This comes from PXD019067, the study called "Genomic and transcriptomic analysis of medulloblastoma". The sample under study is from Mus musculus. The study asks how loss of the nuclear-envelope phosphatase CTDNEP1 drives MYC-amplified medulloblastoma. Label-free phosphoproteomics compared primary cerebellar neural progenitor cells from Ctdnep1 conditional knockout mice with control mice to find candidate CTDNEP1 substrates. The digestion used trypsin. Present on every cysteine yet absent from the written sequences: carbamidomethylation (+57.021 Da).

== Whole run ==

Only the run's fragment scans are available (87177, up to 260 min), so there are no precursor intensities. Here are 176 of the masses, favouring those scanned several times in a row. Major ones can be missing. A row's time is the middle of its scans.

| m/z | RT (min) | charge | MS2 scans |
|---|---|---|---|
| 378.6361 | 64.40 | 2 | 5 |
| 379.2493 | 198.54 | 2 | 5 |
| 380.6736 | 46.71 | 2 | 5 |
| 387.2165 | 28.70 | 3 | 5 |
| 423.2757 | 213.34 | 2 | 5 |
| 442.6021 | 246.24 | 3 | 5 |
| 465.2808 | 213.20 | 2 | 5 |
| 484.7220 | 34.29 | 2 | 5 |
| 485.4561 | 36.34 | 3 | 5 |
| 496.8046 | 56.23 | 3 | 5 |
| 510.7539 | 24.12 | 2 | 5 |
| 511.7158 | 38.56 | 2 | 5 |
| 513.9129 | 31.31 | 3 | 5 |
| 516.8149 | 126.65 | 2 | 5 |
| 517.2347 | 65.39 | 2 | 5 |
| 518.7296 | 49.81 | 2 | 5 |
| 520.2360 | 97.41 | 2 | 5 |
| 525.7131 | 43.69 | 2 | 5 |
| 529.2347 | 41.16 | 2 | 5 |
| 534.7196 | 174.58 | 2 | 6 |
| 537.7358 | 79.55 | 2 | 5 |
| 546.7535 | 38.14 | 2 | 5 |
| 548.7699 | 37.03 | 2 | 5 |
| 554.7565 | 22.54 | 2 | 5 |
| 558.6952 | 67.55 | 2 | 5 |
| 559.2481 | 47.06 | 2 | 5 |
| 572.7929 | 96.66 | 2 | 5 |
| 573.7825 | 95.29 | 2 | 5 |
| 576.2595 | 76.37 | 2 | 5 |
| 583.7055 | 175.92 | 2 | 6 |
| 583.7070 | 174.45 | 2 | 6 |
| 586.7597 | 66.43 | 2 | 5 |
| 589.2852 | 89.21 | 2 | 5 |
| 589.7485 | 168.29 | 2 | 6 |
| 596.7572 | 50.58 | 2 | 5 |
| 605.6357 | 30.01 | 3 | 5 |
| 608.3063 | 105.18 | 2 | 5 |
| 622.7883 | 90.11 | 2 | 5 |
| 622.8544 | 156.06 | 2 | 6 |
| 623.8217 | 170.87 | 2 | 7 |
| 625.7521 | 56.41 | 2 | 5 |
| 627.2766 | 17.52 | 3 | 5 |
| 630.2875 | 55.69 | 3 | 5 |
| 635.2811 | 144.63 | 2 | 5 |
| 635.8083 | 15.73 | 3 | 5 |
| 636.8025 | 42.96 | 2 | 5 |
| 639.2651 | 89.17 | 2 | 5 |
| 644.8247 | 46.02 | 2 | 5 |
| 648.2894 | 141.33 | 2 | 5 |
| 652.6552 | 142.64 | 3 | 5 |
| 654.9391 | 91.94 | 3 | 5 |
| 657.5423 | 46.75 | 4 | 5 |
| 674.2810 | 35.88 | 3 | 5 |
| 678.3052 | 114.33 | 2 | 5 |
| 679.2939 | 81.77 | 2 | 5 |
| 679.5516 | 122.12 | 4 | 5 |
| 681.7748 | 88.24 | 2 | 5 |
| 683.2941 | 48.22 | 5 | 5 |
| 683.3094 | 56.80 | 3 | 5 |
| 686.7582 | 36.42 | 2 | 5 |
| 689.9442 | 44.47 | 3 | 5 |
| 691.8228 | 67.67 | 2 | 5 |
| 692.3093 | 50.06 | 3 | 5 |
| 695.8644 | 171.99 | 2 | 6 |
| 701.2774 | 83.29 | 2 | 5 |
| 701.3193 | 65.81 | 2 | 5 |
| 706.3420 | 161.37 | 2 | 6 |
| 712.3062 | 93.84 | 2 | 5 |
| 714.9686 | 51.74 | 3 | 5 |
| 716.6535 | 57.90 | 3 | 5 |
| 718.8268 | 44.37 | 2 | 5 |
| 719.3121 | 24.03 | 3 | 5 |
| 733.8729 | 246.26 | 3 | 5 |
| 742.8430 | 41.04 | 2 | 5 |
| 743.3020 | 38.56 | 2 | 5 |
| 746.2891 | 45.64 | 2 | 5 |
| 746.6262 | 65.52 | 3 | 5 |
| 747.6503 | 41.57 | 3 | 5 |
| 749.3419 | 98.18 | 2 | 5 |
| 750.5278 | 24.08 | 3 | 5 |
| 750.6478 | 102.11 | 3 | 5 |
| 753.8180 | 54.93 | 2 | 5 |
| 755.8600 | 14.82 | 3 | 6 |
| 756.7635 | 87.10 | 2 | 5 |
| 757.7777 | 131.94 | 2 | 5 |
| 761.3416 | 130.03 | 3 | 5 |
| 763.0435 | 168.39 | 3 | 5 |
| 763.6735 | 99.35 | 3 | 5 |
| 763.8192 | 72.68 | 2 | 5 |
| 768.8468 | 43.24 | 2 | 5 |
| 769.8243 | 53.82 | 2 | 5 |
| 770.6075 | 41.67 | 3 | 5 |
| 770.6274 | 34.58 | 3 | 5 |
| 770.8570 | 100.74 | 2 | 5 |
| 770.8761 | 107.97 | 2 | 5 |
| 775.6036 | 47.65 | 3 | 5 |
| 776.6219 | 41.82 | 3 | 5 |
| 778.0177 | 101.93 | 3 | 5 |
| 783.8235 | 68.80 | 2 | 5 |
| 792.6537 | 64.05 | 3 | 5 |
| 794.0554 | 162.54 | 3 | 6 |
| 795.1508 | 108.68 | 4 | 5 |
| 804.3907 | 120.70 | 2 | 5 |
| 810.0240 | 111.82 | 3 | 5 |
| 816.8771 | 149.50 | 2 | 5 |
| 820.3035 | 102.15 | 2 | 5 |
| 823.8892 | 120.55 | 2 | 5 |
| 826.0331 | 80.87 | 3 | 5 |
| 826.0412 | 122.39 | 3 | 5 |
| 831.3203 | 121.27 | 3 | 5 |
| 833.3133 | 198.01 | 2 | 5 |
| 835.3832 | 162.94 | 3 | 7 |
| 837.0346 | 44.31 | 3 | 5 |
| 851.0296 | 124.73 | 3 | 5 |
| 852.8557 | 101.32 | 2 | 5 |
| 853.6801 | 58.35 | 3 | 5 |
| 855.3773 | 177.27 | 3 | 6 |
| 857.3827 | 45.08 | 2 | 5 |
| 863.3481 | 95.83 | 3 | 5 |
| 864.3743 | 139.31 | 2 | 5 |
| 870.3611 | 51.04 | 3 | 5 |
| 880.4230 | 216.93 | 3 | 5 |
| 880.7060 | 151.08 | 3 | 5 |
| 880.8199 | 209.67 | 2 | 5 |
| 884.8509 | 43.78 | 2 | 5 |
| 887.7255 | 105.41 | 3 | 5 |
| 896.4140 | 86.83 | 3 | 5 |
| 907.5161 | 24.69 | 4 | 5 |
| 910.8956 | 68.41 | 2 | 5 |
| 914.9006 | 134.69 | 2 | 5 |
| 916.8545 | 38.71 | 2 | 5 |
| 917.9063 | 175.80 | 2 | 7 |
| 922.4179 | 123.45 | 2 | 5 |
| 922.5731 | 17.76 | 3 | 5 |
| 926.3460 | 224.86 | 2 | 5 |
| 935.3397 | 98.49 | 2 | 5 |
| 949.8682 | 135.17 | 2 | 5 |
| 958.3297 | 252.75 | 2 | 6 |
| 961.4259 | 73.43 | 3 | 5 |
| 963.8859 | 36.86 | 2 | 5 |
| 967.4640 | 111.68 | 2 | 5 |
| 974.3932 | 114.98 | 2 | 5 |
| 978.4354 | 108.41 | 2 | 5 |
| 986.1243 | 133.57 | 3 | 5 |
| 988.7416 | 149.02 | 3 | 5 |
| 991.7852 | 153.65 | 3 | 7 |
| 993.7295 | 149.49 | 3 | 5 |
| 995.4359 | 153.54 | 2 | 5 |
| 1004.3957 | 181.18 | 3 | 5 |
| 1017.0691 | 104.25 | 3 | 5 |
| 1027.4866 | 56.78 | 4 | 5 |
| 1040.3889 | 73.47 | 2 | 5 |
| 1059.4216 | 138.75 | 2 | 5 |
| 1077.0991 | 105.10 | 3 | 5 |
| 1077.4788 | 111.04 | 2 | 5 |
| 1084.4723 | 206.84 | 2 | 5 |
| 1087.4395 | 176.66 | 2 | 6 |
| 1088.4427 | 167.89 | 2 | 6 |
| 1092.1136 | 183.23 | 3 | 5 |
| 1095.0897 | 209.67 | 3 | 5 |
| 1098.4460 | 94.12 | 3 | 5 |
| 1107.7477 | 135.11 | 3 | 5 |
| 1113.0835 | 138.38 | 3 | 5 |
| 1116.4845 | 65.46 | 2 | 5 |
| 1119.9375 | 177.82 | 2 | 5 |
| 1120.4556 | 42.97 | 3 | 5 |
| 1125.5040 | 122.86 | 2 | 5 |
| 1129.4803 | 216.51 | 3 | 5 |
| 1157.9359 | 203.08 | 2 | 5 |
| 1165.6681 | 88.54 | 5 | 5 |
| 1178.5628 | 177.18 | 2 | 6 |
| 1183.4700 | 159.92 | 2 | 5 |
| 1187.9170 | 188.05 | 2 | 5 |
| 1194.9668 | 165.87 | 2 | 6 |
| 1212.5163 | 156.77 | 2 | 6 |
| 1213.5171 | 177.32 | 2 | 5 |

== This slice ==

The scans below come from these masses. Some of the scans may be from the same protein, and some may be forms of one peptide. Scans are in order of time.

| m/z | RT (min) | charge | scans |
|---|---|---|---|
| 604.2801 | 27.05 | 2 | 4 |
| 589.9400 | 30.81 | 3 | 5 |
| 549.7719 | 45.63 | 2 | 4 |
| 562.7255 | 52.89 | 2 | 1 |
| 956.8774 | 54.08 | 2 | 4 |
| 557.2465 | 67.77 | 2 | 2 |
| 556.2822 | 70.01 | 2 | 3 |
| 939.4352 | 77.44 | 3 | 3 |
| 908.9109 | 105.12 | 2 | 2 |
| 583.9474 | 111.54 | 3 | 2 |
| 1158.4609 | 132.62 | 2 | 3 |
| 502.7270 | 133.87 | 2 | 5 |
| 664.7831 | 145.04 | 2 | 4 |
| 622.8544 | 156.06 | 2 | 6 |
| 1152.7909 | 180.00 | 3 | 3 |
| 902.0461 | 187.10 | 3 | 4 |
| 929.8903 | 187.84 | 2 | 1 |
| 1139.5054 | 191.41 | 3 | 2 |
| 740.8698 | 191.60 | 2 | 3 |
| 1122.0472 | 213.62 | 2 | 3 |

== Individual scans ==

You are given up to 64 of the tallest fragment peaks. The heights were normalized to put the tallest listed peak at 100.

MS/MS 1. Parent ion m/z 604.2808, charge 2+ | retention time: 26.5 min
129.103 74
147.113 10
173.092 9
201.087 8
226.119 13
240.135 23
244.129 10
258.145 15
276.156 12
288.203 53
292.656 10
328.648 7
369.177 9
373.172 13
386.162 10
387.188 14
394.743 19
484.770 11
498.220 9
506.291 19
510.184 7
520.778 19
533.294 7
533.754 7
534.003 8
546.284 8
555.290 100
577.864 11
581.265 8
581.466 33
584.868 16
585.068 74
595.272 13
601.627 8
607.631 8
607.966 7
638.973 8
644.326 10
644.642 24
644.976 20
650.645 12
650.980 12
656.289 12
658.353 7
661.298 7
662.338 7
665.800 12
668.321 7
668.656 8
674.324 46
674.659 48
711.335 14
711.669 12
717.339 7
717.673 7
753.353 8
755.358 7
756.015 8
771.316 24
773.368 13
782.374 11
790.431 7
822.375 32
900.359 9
Ion assignments: nothing assigned
Best candidate: unassigned

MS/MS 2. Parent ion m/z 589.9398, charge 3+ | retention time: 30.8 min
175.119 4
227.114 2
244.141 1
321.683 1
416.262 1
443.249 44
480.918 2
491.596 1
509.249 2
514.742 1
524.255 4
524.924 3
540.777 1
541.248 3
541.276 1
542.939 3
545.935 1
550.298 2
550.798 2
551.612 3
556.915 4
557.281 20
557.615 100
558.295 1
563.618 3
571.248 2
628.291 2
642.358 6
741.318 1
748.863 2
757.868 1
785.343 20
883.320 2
Ion assignments:
175.119  y1
416.262  y3
642.358  y5
321.683  y5 2+
443.249  y7 2+
550.298  y9 2+
883.320  b7
571.248  b5-H3PO4
785.343  b7-H3PO4
514.742  b9-H3PO4 2+
557.281  prec-H3PO4 3+
244.141  int. SR
550.798  y9 2+ isotope
Best candidate: TES[Phospho]RDVDSRPEIQR (0.60); or T[Phospho]ESRDVDSRPEIQR (0.30)
Too few site-determining ions to place the modification firmly.
From: CKLF-like MARVEL transmembrane domain-containing protein 4 (Cmtm4, Q8CJ61)

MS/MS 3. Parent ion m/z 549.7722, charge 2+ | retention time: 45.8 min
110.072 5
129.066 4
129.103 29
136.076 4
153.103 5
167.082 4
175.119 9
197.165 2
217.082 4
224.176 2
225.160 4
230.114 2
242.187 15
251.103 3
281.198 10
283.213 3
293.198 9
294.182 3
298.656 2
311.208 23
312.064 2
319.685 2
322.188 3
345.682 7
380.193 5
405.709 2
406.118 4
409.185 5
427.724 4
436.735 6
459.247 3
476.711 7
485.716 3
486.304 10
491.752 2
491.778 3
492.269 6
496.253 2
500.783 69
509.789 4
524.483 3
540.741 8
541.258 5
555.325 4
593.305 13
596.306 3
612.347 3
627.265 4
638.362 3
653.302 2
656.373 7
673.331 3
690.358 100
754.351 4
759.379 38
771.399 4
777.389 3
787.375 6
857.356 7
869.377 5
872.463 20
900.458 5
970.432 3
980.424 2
Ion assignments:
175.119  y1
496.253  y4
593.305  y5
690.358  y6
345.682  y6 2+
857.356  y7
970.432  y8
242.187  b2
409.185  b3
673.331  y6-NH3
759.379  y7-H3PO4
380.193  y7-H3PO4 2+
872.463  y8-H3PO4
436.735  y8-H3PO4 2+
224.176  b2-H2O
225.160  b2-NH3
311.208  b3-H3PO4
500.783  prec-H3PO4 2+
541.258  prec-NH3 2+
251.103  int. SY
136.076  immonium Y
Best candidate: KIS[Phospho]PPSYAR (0.99)
From: CLK4-associating serine/arginine rich protein (Clasrp, Q8CFC7)

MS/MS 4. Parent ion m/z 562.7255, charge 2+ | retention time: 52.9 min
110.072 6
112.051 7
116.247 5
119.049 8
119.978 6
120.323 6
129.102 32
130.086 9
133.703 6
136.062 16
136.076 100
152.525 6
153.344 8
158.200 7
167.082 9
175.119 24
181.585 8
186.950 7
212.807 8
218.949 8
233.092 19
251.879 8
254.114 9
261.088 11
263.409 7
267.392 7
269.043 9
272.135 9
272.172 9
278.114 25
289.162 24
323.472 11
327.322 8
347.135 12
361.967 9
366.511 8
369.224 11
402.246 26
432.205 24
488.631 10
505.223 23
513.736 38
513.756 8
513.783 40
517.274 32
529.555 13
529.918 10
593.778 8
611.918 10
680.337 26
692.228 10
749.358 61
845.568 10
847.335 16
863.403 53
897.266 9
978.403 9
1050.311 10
Ion assignments:
175.119  y1
289.162  y2
402.246  y3
517.274  y4
680.337  y5
847.335  y6
278.114  b2
272.135  y2-NH3
749.358  y6-H3PO4
863.403  y7-H3PO4
432.205  y7-H3PO4 2+
261.088  b2-NH3
347.135  b3-H3PO4
513.736  prec-H3PO4 2+
136.076  immonium Y
Best candidate: YNS[Phospho]YDINR (0.99)
From: DENN domain-containing protein 5B (Dennd5b, A2RSQ0)

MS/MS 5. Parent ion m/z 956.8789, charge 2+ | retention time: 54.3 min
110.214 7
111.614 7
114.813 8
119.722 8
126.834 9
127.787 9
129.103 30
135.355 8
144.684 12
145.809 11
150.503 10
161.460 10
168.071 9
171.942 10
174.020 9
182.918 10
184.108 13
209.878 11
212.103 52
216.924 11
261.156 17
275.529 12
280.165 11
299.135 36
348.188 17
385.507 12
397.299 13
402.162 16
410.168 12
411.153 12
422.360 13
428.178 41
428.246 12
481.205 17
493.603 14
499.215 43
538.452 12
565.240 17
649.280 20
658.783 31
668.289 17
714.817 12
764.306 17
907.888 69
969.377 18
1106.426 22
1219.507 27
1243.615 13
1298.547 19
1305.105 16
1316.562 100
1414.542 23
Ion assignments:
261.156  y2
348.188  y3
649.280  y6
764.306  y7
1414.542  y13
212.103  b2
299.135  b3
428.178  b4
499.215  b5
129.103  y1-H2O
1106.426  y11-H3PO4
1219.507  y12-H3PO4
1316.562  y13-H3PO4
658.783  y13-H3PO4 2+
410.168  b4-H2O
411.153  b4-NH3
481.205  b5-H2O
184.108  a2
907.888  prec-H3PO4 2+
402.162  int. NSEA
Best candidate: PNSEAPLS[Phospho]GSEDADDSNK (0.90)
From: Eukaryotic translation initiation factor 5B (Eif5b, Q05D44)

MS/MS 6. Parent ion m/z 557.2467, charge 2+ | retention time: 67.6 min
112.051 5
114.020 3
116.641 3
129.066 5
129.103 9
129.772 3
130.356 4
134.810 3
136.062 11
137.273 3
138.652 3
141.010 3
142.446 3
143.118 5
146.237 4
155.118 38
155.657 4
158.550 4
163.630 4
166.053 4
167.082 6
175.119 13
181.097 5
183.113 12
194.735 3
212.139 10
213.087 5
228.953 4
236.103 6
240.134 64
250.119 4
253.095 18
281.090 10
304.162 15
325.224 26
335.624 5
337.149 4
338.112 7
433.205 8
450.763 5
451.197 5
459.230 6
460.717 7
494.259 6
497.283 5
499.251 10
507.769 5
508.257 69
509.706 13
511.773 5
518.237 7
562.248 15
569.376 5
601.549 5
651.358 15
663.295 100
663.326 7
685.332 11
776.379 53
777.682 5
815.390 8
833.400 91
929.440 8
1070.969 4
Ion assignments:
175.119  y1
304.162  y2
433.205  y3
562.248  y4
663.295  y5
776.379  y6
833.400  y7
281.090  b2
338.112  b3
451.197  b4
815.390  y7-H2O
183.113  b2-H3PO4
240.134  b3-H3PO4
253.095  a2
508.257  prec-H3PO4 2+
Best candidate: LS[Phospho]GITEEER (0.99)
From: SH3 and multiple ankyrin repeat domains protein 2 (Shank2, Q80Z38)

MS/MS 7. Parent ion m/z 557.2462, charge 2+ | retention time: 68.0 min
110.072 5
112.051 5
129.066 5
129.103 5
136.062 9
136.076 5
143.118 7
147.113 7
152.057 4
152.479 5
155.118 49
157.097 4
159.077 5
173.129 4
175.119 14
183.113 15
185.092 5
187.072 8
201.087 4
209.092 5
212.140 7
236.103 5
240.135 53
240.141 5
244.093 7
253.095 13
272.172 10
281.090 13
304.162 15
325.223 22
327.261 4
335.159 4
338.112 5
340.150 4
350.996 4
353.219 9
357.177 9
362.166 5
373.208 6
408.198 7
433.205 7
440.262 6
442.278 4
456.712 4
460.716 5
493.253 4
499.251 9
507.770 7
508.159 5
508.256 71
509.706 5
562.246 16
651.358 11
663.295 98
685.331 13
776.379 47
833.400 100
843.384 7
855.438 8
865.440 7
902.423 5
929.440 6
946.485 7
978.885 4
Same precursor as scan 6 and at about the same time. The peaks in common include that scan's b3, y1, y2, y3, y4, y5, y6 and y7.
Ion assignments:
175.119  y1
304.162  y2
433.205  y3
562.246  y4
663.295  y5
776.379  y6
833.400  y7
281.090  b2
338.112  b3
408.198  y7-H2O 2+
902.423  y8-H3PO4
183.113  b2-H3PO4
240.135  b3-H3PO4
353.219  b4-H3PO4
253.095  a2
508.256  prec-H3PO4 2+
Best candidate: LS[Phospho]GITEEER (0.99)
From: SH3 and multiple ankyrin repeat domains protein 2 (Shank2, Q80Z38)

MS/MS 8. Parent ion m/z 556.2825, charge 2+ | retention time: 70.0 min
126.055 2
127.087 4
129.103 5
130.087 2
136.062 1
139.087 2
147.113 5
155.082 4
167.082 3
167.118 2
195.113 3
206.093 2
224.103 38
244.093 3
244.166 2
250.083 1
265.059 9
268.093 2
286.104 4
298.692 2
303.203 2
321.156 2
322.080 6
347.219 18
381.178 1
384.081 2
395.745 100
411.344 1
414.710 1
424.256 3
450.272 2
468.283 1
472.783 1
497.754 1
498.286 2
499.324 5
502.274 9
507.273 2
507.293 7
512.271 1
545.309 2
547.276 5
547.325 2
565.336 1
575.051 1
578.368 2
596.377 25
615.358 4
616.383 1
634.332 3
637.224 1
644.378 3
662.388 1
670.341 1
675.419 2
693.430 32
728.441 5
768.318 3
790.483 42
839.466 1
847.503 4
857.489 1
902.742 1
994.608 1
Ion assignments:
147.113  y1
303.203  y3
499.324  y5
596.377  y6
298.692  y6 2+
693.430  y7
347.219  y7 2+
790.483  y8
395.745  y8 2+
847.503  y9
424.256  y9 2+
472.783  y10 2+
265.059  b2
322.080  b3
129.103  y1-H2O
130.087  y1-NH3
167.082  b2-H3PO4
224.103  b3-H3PO4
321.156  b4-H3PO4
507.293  prec-H3PO4 2+
547.276  prec-H2O 2+
127.087  int. PG-CO
155.082  int. PG
167.118  int. PP-CO
195.113  int. PP
450.272  int. PPVGV
545.309  int. PPPPVG
547.325  int. PPPVGV
Best candidate: S[Phospho]PGPPPPVGVK (0.99)
From: Probable E3 ubiquitin-protein ligase IRF2BPL (Irf2bpl, Q8K3X4)

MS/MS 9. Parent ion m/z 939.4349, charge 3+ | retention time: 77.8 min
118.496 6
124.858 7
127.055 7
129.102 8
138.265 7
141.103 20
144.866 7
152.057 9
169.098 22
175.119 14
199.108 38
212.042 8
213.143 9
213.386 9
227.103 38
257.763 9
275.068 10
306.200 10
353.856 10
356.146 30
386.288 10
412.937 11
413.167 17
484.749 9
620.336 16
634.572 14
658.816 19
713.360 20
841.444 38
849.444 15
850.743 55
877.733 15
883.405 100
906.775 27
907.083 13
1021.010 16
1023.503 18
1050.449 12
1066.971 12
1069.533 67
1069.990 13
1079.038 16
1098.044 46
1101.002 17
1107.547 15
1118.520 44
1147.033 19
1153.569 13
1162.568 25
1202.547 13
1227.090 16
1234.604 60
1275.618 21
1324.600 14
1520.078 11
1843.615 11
Ion assignments:
175.119  y1
620.336  y6
849.444  y9
1023.503  y11
1234.604  y13
1069.990  y20 2+
1118.520  y21 2+
1147.033  y22 2+
1324.600  y25 2+
883.405  y25 3+
907.083  y26 3+
169.098  b2
1021.010  y20-H3PO4 2+
1069.533  y21-H3PO4 2+
1098.044  y22-H3PO4 2+
1162.568  y23-H3PO4 2+
1202.547  y23-H2O 2+
1227.090  y24-H3PO4 2+
1275.618  y25-H3PO4 2+
141.103  a2
906.775  prec-H3PO4 3+
199.108  int. PE-CO
227.103  int. PE
356.146  int. PEE
413.167  int. PEEG
Best candidate: PAPEEGPPELNRQS[Phospho]PNSSSAATSVASR (0.90)
From: Probable E3 ubiquitin-protein ligase IRF2BPL (Irf2bpl, Q8K3X4)

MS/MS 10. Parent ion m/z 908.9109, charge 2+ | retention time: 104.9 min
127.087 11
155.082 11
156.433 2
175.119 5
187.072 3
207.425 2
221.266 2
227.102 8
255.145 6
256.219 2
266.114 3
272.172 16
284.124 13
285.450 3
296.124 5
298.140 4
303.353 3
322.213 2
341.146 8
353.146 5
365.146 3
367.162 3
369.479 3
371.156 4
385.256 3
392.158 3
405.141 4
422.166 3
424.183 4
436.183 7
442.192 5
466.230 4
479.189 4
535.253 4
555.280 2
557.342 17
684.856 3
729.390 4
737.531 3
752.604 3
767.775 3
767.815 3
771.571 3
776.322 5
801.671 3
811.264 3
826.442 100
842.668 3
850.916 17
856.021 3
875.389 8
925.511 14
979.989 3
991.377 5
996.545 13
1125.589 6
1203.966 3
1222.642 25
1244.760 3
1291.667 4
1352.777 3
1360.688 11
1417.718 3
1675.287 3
Ion assignments:
175.119  y1
272.172  y2
385.256  y3
557.342  y5
729.390  y7
826.442  y8
925.511  y9
996.545  y10
1125.589  y11
1222.642  y12
155.082  b2
284.124  b3
341.146  b4
991.377  b10
255.145  y2-NH3
1291.667  y13-H3PO4
266.114  b3-H2O
127.087  a2
187.072  int. EG
227.102  int. PE
298.140  int. PEA
371.156  int. PEGS
442.192  int. PGDAT
555.280  int. PGDATI
Best candidate: GPEGSS[Phospho]PEAVPGDATIPR (0.85); or GPEGS[Phospho]SPEAVPGDATIPR (0.10)
Too few site-determining ions to place the modification firmly.
From: Polyamine-modulated factor 1 (Pmf1, Q9CPV5)

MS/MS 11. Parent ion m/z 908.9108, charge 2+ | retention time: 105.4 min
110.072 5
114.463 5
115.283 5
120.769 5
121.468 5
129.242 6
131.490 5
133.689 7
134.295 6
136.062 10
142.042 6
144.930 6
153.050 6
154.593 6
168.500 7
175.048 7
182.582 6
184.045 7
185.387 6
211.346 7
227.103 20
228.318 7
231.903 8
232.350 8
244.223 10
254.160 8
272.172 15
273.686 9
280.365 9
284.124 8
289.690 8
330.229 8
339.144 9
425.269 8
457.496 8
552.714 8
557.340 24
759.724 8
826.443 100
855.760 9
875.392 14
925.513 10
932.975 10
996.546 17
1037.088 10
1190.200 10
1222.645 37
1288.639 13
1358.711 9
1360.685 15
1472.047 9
The same precursor as scan 10. Recurring here: that scan's b3, y2, y5, y8, y9, y10 and y12.
Ion assignments:
272.172  y2
557.340  y5
826.443  y8
925.513  y9
996.546  y10
1222.645  y12
284.124  b3
254.160  y2-H2O
Best candidate: GPEGSS[Phospho]PEAVPGDATIPR (0.75); or GPEGS[Phospho]SPEAVPGDATIPR (0.15)
Too few site-determining ions to place the modification firmly.
From: Polyamine-modulated factor 1 (Pmf1, Q9CPV5)

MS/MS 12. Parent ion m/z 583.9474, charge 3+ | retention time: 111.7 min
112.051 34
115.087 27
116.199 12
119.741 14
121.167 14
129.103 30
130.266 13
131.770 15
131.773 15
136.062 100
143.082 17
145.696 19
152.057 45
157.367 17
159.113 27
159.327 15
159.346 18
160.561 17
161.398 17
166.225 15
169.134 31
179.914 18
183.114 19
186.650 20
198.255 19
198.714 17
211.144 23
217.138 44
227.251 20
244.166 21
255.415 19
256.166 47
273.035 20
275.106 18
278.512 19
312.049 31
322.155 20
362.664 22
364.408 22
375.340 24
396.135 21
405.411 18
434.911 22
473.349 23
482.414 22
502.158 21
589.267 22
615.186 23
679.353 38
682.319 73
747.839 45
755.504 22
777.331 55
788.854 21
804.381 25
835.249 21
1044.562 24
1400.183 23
Ion assignments:
244.166  y2
777.331  y7
589.267  y11 2+
682.319  y13 2+
747.839  y14 2+
804.381  y15 2+
143.082  b2
256.166  b3
129.103  y1-H2O
679.353  y7-H3PO4
115.087  a2
Best candidate: AALMSVADTLGTAHS[Phospho]PK (0.85)
From: Probable E3 ubiquitin-protein ligase IRF2BPL (Irf2bpl, Q8K3X4)

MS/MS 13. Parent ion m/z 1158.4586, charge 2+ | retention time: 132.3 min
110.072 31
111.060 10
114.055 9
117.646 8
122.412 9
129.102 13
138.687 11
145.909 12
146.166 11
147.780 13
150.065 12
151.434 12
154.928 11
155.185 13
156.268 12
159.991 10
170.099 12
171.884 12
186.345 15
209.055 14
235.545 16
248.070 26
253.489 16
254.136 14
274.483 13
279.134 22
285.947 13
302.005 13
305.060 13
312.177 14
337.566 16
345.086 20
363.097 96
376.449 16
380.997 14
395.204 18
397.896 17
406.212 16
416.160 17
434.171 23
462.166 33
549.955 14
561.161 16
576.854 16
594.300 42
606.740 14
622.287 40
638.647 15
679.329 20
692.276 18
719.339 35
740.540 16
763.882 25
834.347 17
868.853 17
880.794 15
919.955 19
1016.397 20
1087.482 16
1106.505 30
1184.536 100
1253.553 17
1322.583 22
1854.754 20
Ion assignments:
279.134  y2
1087.482  y9
1184.536  y10
1854.754  y16
248.070  b2
363.097  b3
462.166  b4
1253.553  y11-H3PO4
345.086  b3-H2O
434.171  a4
110.072  immonium H
Best candidate: CSDVSELSSS[Phospho]PPGPYHQEPY (0.55); or CSDVSELS[Phospho]SSPPGPYHQEPY (0.05)
Too few site-determining ions to place the modification firmly.
From: 5'-AMP-activated protein kinase subunit beta-1 (Prkab1, Q9R078), if the peptide is right

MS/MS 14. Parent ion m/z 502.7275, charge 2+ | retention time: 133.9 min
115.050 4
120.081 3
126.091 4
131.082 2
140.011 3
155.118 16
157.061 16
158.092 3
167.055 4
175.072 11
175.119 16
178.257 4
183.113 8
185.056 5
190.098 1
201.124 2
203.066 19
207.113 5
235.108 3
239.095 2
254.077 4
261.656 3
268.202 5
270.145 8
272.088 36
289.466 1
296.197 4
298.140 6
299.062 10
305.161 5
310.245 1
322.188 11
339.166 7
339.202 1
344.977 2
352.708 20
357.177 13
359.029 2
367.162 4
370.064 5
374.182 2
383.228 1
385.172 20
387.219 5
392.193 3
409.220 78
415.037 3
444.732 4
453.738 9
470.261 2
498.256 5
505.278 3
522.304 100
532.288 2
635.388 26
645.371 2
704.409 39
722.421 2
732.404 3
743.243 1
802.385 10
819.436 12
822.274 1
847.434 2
Ion assignments:
175.119  y1
322.188  y2
409.220  y3
522.304  y4
261.656  y4 2+
635.388  y5
802.385  y6
203.066  b2
370.064  b3
158.092  y1-NH3
305.161  y2-NH3
392.193  y3-NH3
505.278  y4-NH3
704.409  y6-H3PO4
352.708  y6-H3PO4 2+
819.436  y7-H3PO4
185.056  b2-H2O
272.088  b3-H3PO4
385.172  b4-H3PO4
498.256  b5-H3PO4
175.072  a2
453.738  prec-H3PO4 2+
183.113  int. LS-H2O
201.124  int. LS
207.113  int. SF-CO
235.108  int. SF
120.081  immonium F
Best candidate: SDS[Phospho]LLSFR (0.99)
From: CDC42 effector protein 1 (Cdc42ep1, A0A0R4J0S1)

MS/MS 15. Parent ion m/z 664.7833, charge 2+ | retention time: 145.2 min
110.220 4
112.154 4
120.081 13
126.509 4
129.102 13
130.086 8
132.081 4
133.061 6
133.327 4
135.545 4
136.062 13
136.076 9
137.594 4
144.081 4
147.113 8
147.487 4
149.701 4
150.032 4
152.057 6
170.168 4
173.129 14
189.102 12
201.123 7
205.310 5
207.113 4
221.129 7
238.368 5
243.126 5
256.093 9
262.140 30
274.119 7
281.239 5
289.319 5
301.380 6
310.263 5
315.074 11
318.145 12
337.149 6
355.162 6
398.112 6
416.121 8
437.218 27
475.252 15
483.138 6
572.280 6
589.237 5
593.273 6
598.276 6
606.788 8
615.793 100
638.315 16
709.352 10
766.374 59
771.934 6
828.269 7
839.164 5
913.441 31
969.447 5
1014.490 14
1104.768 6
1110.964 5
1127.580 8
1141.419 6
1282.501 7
Ion assignments:
147.113  y1
262.140  y2
475.252  y5
638.315  y6
709.352  y7
766.374  y8
913.441  y9
1014.490  y10
315.074  b2
416.121  b3
129.102  y1-H2O
130.086  y1-NH3
572.280  y11-H2O 2+
318.145  b3-H3PO4
398.112  b3-H2O
593.273  b6-H3PO4
969.447  b10-H3PO4
615.793  prec-H3PO4 2+
120.081  immonium F
136.076  immonium Y
Best candidate: S[Phospho]FTFGAYGGVDK (0.99)
From: Isoform 2 of Rap1 GTPase-activating protein 1 (Rap1gap, A2ALS5-2)

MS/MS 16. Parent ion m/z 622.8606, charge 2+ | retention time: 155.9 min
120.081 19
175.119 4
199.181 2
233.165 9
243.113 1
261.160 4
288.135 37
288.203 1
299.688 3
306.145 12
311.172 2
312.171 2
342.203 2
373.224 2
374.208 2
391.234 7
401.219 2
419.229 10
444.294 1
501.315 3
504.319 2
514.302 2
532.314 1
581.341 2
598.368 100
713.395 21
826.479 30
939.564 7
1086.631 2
Ion assignments:
175.119  y1
598.368  y5
299.688  y5 2+
713.395  y6
826.479  y7
419.229  b4
532.314  b5
581.341  y5-NH3
401.219  b4-H2O
514.302  b5-H2O
120.081  immonium F
Best candidate: LTFGLDLPGRR (0.40); or LTFGDLLPGRR (0.25)
The order of two neighbouring residues is in doubt.

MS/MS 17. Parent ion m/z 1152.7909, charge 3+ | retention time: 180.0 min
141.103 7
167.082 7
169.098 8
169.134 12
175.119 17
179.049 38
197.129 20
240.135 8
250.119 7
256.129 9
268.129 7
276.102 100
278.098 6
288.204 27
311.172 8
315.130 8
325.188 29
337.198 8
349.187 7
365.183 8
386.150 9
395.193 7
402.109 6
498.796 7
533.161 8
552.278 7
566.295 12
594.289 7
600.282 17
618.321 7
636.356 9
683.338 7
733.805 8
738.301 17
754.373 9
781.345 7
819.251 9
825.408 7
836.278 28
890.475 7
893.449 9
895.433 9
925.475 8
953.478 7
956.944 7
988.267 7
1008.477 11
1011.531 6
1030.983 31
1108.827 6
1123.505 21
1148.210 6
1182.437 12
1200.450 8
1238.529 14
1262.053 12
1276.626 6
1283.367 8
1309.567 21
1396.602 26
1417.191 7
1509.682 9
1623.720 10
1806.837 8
Ion assignments:
175.119  y1
288.204  y2
618.321  y5
893.449  y7
1008.477  y8
1123.505  y9
1238.529  y10
1309.567  y11
1396.602  y12
1509.682  y13
1623.720  y14
1030.983  y19 2+
1262.053  y23 2+
365.183  y6-NH3 2+
402.109  b4-H3PO4
836.278  b7-H3PO4
552.278  int. PPATAN
Best candidate: CDGS[Phospho]PRT[Phospho]PPST[Phospho]PPATANLSADDDFQNTDLR (0.55); or CDGS[Phospho]PRT[Phospho]PPS[Phospho]TPPATANLSADDDFQNTDLR (0.25)
Too few site-determining ions to place the modification firmly.
From: Deoxynucleoside triphosphate triphosphohydrolase SAMHD1 (Samhd1, Q60710), if the peptide is right

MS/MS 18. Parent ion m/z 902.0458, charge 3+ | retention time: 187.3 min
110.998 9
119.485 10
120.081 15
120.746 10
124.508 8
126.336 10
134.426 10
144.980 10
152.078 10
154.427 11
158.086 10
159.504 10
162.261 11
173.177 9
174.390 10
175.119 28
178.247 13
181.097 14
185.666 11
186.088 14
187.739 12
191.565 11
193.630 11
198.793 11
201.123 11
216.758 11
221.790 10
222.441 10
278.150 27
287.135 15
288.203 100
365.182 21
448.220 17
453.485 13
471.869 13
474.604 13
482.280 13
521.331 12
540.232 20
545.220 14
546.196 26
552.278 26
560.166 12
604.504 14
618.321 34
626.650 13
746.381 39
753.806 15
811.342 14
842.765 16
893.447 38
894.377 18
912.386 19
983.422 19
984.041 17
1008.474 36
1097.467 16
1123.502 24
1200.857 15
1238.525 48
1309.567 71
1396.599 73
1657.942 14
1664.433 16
Ion assignments:
175.119  y1
288.203  y2
618.321  y5
746.381  y6
893.447  y7
1008.474  y8
1123.502  y9
1238.525  y10
1309.567  y11
1396.599  y12
181.097  b2-H3PO4
278.150  b3-H3PO4
365.182  b4-H3PO4
546.196  b5-H3PO4
811.342  b8-H3PO4
912.386  b9-H3PO4
983.422  b10-H3PO4
1097.467  b11-H3PO4
186.088  int. AN
201.123  int. LS
287.135  int. TAN
552.278  int. PPATAN
120.081  immonium F
Best candidate: T[Phospho]PPST[Phospho]PPATANLSADDDFQNTDLR (0.80); or T[Phospho]PPS[Phospho]TPPATANLSADDDFQNTDLR (0.10)
Too few site-determining ions to place the modification firmly.
From: Deoxynucleoside triphosphate triphosphohydrolase SAMHD1 (Samhd1, Q60710)

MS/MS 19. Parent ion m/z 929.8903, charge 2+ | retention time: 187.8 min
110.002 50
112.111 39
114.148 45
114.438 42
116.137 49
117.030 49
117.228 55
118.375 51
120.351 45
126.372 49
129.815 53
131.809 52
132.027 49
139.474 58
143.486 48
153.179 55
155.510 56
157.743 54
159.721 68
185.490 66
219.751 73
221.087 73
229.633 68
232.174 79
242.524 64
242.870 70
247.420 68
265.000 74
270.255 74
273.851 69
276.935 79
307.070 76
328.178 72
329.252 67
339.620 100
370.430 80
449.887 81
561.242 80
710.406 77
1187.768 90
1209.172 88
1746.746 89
Ion assignments: nothing assigned
Best candidate: no confident match

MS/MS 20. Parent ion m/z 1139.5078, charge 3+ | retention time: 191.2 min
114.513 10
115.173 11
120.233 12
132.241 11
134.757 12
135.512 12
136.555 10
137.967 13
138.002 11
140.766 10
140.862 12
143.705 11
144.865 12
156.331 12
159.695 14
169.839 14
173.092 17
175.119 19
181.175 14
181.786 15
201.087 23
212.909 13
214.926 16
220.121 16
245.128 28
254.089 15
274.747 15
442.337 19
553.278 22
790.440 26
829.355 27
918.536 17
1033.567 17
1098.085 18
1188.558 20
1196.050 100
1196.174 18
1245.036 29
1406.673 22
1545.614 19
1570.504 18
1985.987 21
Ion assignments:
175.119  y1
790.440  y8
918.536  y9
1033.567  y10
1406.673  y13
1245.036  y22 2+
201.087  b2
829.355  b8
1196.050  y22-H3PO4 2+
173.092  a2
Best candidate: AEEEDLAAVPFLAS[Phospho]DNEEEEDDKGSTGSLIR (0.90)
From: E3 ubiquitin-protein ligase HERC2 (Herc2, Q4U2R1)

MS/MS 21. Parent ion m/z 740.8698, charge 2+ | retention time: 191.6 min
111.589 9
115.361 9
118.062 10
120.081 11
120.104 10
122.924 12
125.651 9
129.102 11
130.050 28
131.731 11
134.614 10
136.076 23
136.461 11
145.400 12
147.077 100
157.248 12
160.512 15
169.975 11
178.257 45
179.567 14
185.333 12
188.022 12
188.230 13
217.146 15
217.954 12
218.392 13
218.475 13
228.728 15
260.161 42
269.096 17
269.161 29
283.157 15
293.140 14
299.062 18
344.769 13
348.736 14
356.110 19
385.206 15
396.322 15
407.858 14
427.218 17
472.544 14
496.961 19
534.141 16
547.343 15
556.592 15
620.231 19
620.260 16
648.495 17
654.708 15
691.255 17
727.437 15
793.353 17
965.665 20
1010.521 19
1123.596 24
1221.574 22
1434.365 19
Ion assignments:
147.077  y1
260.161  y2
793.353  b7
1221.574  b11
130.050  y1-NH3
269.161  b3-H3PO4
1010.521  b10-H3PO4
1123.596  b11-H3PO4
427.218  int. PETV
Best candidate: S[Phospho]AKPETVIDSLLQ (0.80); or SAKPET[Phospho]VIDSLLQ (0.05)
Too few site-determining ions to place the modification firmly.
From: Kinesin-like protein KIF3A (Kif3a, P28741)

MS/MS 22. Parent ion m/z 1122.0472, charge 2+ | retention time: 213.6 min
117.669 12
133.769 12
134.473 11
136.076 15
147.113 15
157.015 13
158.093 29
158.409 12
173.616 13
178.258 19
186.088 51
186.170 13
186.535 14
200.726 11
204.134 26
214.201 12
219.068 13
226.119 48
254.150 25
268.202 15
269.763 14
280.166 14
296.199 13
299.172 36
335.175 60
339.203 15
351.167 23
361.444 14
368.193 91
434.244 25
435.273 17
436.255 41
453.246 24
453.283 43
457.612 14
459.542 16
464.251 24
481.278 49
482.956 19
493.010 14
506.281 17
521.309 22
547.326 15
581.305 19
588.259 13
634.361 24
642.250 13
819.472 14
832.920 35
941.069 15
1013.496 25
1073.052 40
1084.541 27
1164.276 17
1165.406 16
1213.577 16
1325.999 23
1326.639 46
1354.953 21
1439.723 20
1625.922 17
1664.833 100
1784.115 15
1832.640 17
Ion assignments:
147.113  y1
204.134  y2
335.175  y3
434.244  y4
547.326  y5
634.361  y6
1013.496  y9
1084.541  y10
1326.639  y12
1439.723  y13
1664.833  y15
832.920  y15 2+
186.088  b2
299.172  b3
368.193  b4-H3PO4
481.278  b5-H3PO4
819.472  b8-H3PO4
158.093  a2
1073.052  prec-H3PO4 2+
226.119  int. PQ
339.203  int. LPQ
453.246  int. PQLN
581.305  int. PQLNQ
136.076  immonium Y
Best candidate: NAIS[Phospho]LPQLNQATYDSLVMGK (0.99)
From: CDC42 effector protein 1 (Cdc42ep1, A0A0R4J0S1)

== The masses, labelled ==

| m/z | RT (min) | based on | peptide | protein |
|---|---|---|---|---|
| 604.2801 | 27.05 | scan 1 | unassigned | - |
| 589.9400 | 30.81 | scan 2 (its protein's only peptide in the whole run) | TES[Phospho]RDVDSRPEIQR (site uncertain) | Cmtm4 (rests on one peptide) |
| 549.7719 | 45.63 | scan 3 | KIS[Phospho]PPSYAR | Clasrp |
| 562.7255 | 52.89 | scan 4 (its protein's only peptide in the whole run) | YNS[Phospho]YDINR | Dennd5b (rests on one peptide) |
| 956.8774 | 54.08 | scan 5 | PNSEAPLS[Phospho]GSEDADDSNK | Eif5b |
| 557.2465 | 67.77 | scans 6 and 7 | LS[Phospho]GITEEER | Shank2 |
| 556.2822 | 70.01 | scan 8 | S[Phospho]PGPPPPVGVK | Irf2bpl |
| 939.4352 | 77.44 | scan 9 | PAPEEGPPELNRQS[Phospho]PNSSSAATSVASR | Irf2bpl |
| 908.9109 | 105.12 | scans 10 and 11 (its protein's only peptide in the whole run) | GPEGSS[Phospho]PEAVPGDATIPR (site uncertain) | Pmf1 (rests on one peptide) |
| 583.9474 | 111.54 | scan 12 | AALMSVADTLGTAHS[Phospho]PK | Irf2bpl |
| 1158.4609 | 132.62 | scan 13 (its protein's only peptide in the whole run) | CSDVSELSSS[Phospho]PPGPYHQEPY (uncertain) | Prkab1, if the peptide is right (rests on one peptide) |
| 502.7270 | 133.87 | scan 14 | SDS[Phospho]LLSFR | Cdc42ep1 |
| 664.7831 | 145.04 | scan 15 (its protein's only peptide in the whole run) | S[Phospho]FTFGAYGGVDK | Rap1gap (rests on one peptide) |
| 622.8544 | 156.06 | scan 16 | LTFGLDLPGRR (only a guess) | - |
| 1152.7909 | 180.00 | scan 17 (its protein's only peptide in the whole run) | CDGS[Phospho]PRT[Phospho]PPST[Phospho]PPATANLSADDDFQNTDLR (uncertain) | Samhd1, if the peptide is right (rests on one peptide) |
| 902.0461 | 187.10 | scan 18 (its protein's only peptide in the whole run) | T[Phospho]PPST[Phospho]PPATANLSADDDFQNTDLR (site uncertain) | Samhd1 (rests on one peptide) |
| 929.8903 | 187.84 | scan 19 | unassigned | - |
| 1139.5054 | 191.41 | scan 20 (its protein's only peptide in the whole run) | AEEEDLAAVPFLAS[Phospho]DNEEEEDDKGSTGSLIR | Herc2 (rests on one peptide) |
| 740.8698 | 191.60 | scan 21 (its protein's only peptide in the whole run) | S[Phospho]AKPETVIDSLLQ (site uncertain) | Kif3a (rests on one peptide) |
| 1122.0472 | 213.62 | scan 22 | NAIS[Phospho]LPQLNQATYDSLVMGK | Cdc42ep1 |

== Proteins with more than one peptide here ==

- Scans 8, 9 and 12: 3 peptides of Probable E3 ubiquitin-protein ligase IRF2BPL (Irf2bpl, Q8K3X4). These scans cover residues 69-79, 182-208 and 604-620 of its 775 residues.
- Scans 14 and 22: 2 peptides of CDC42 effector protein 1 (Cdc42ep1, A0A0R4J0S1). These scans cover residues 118-137 and 205-212 of its 409 residues.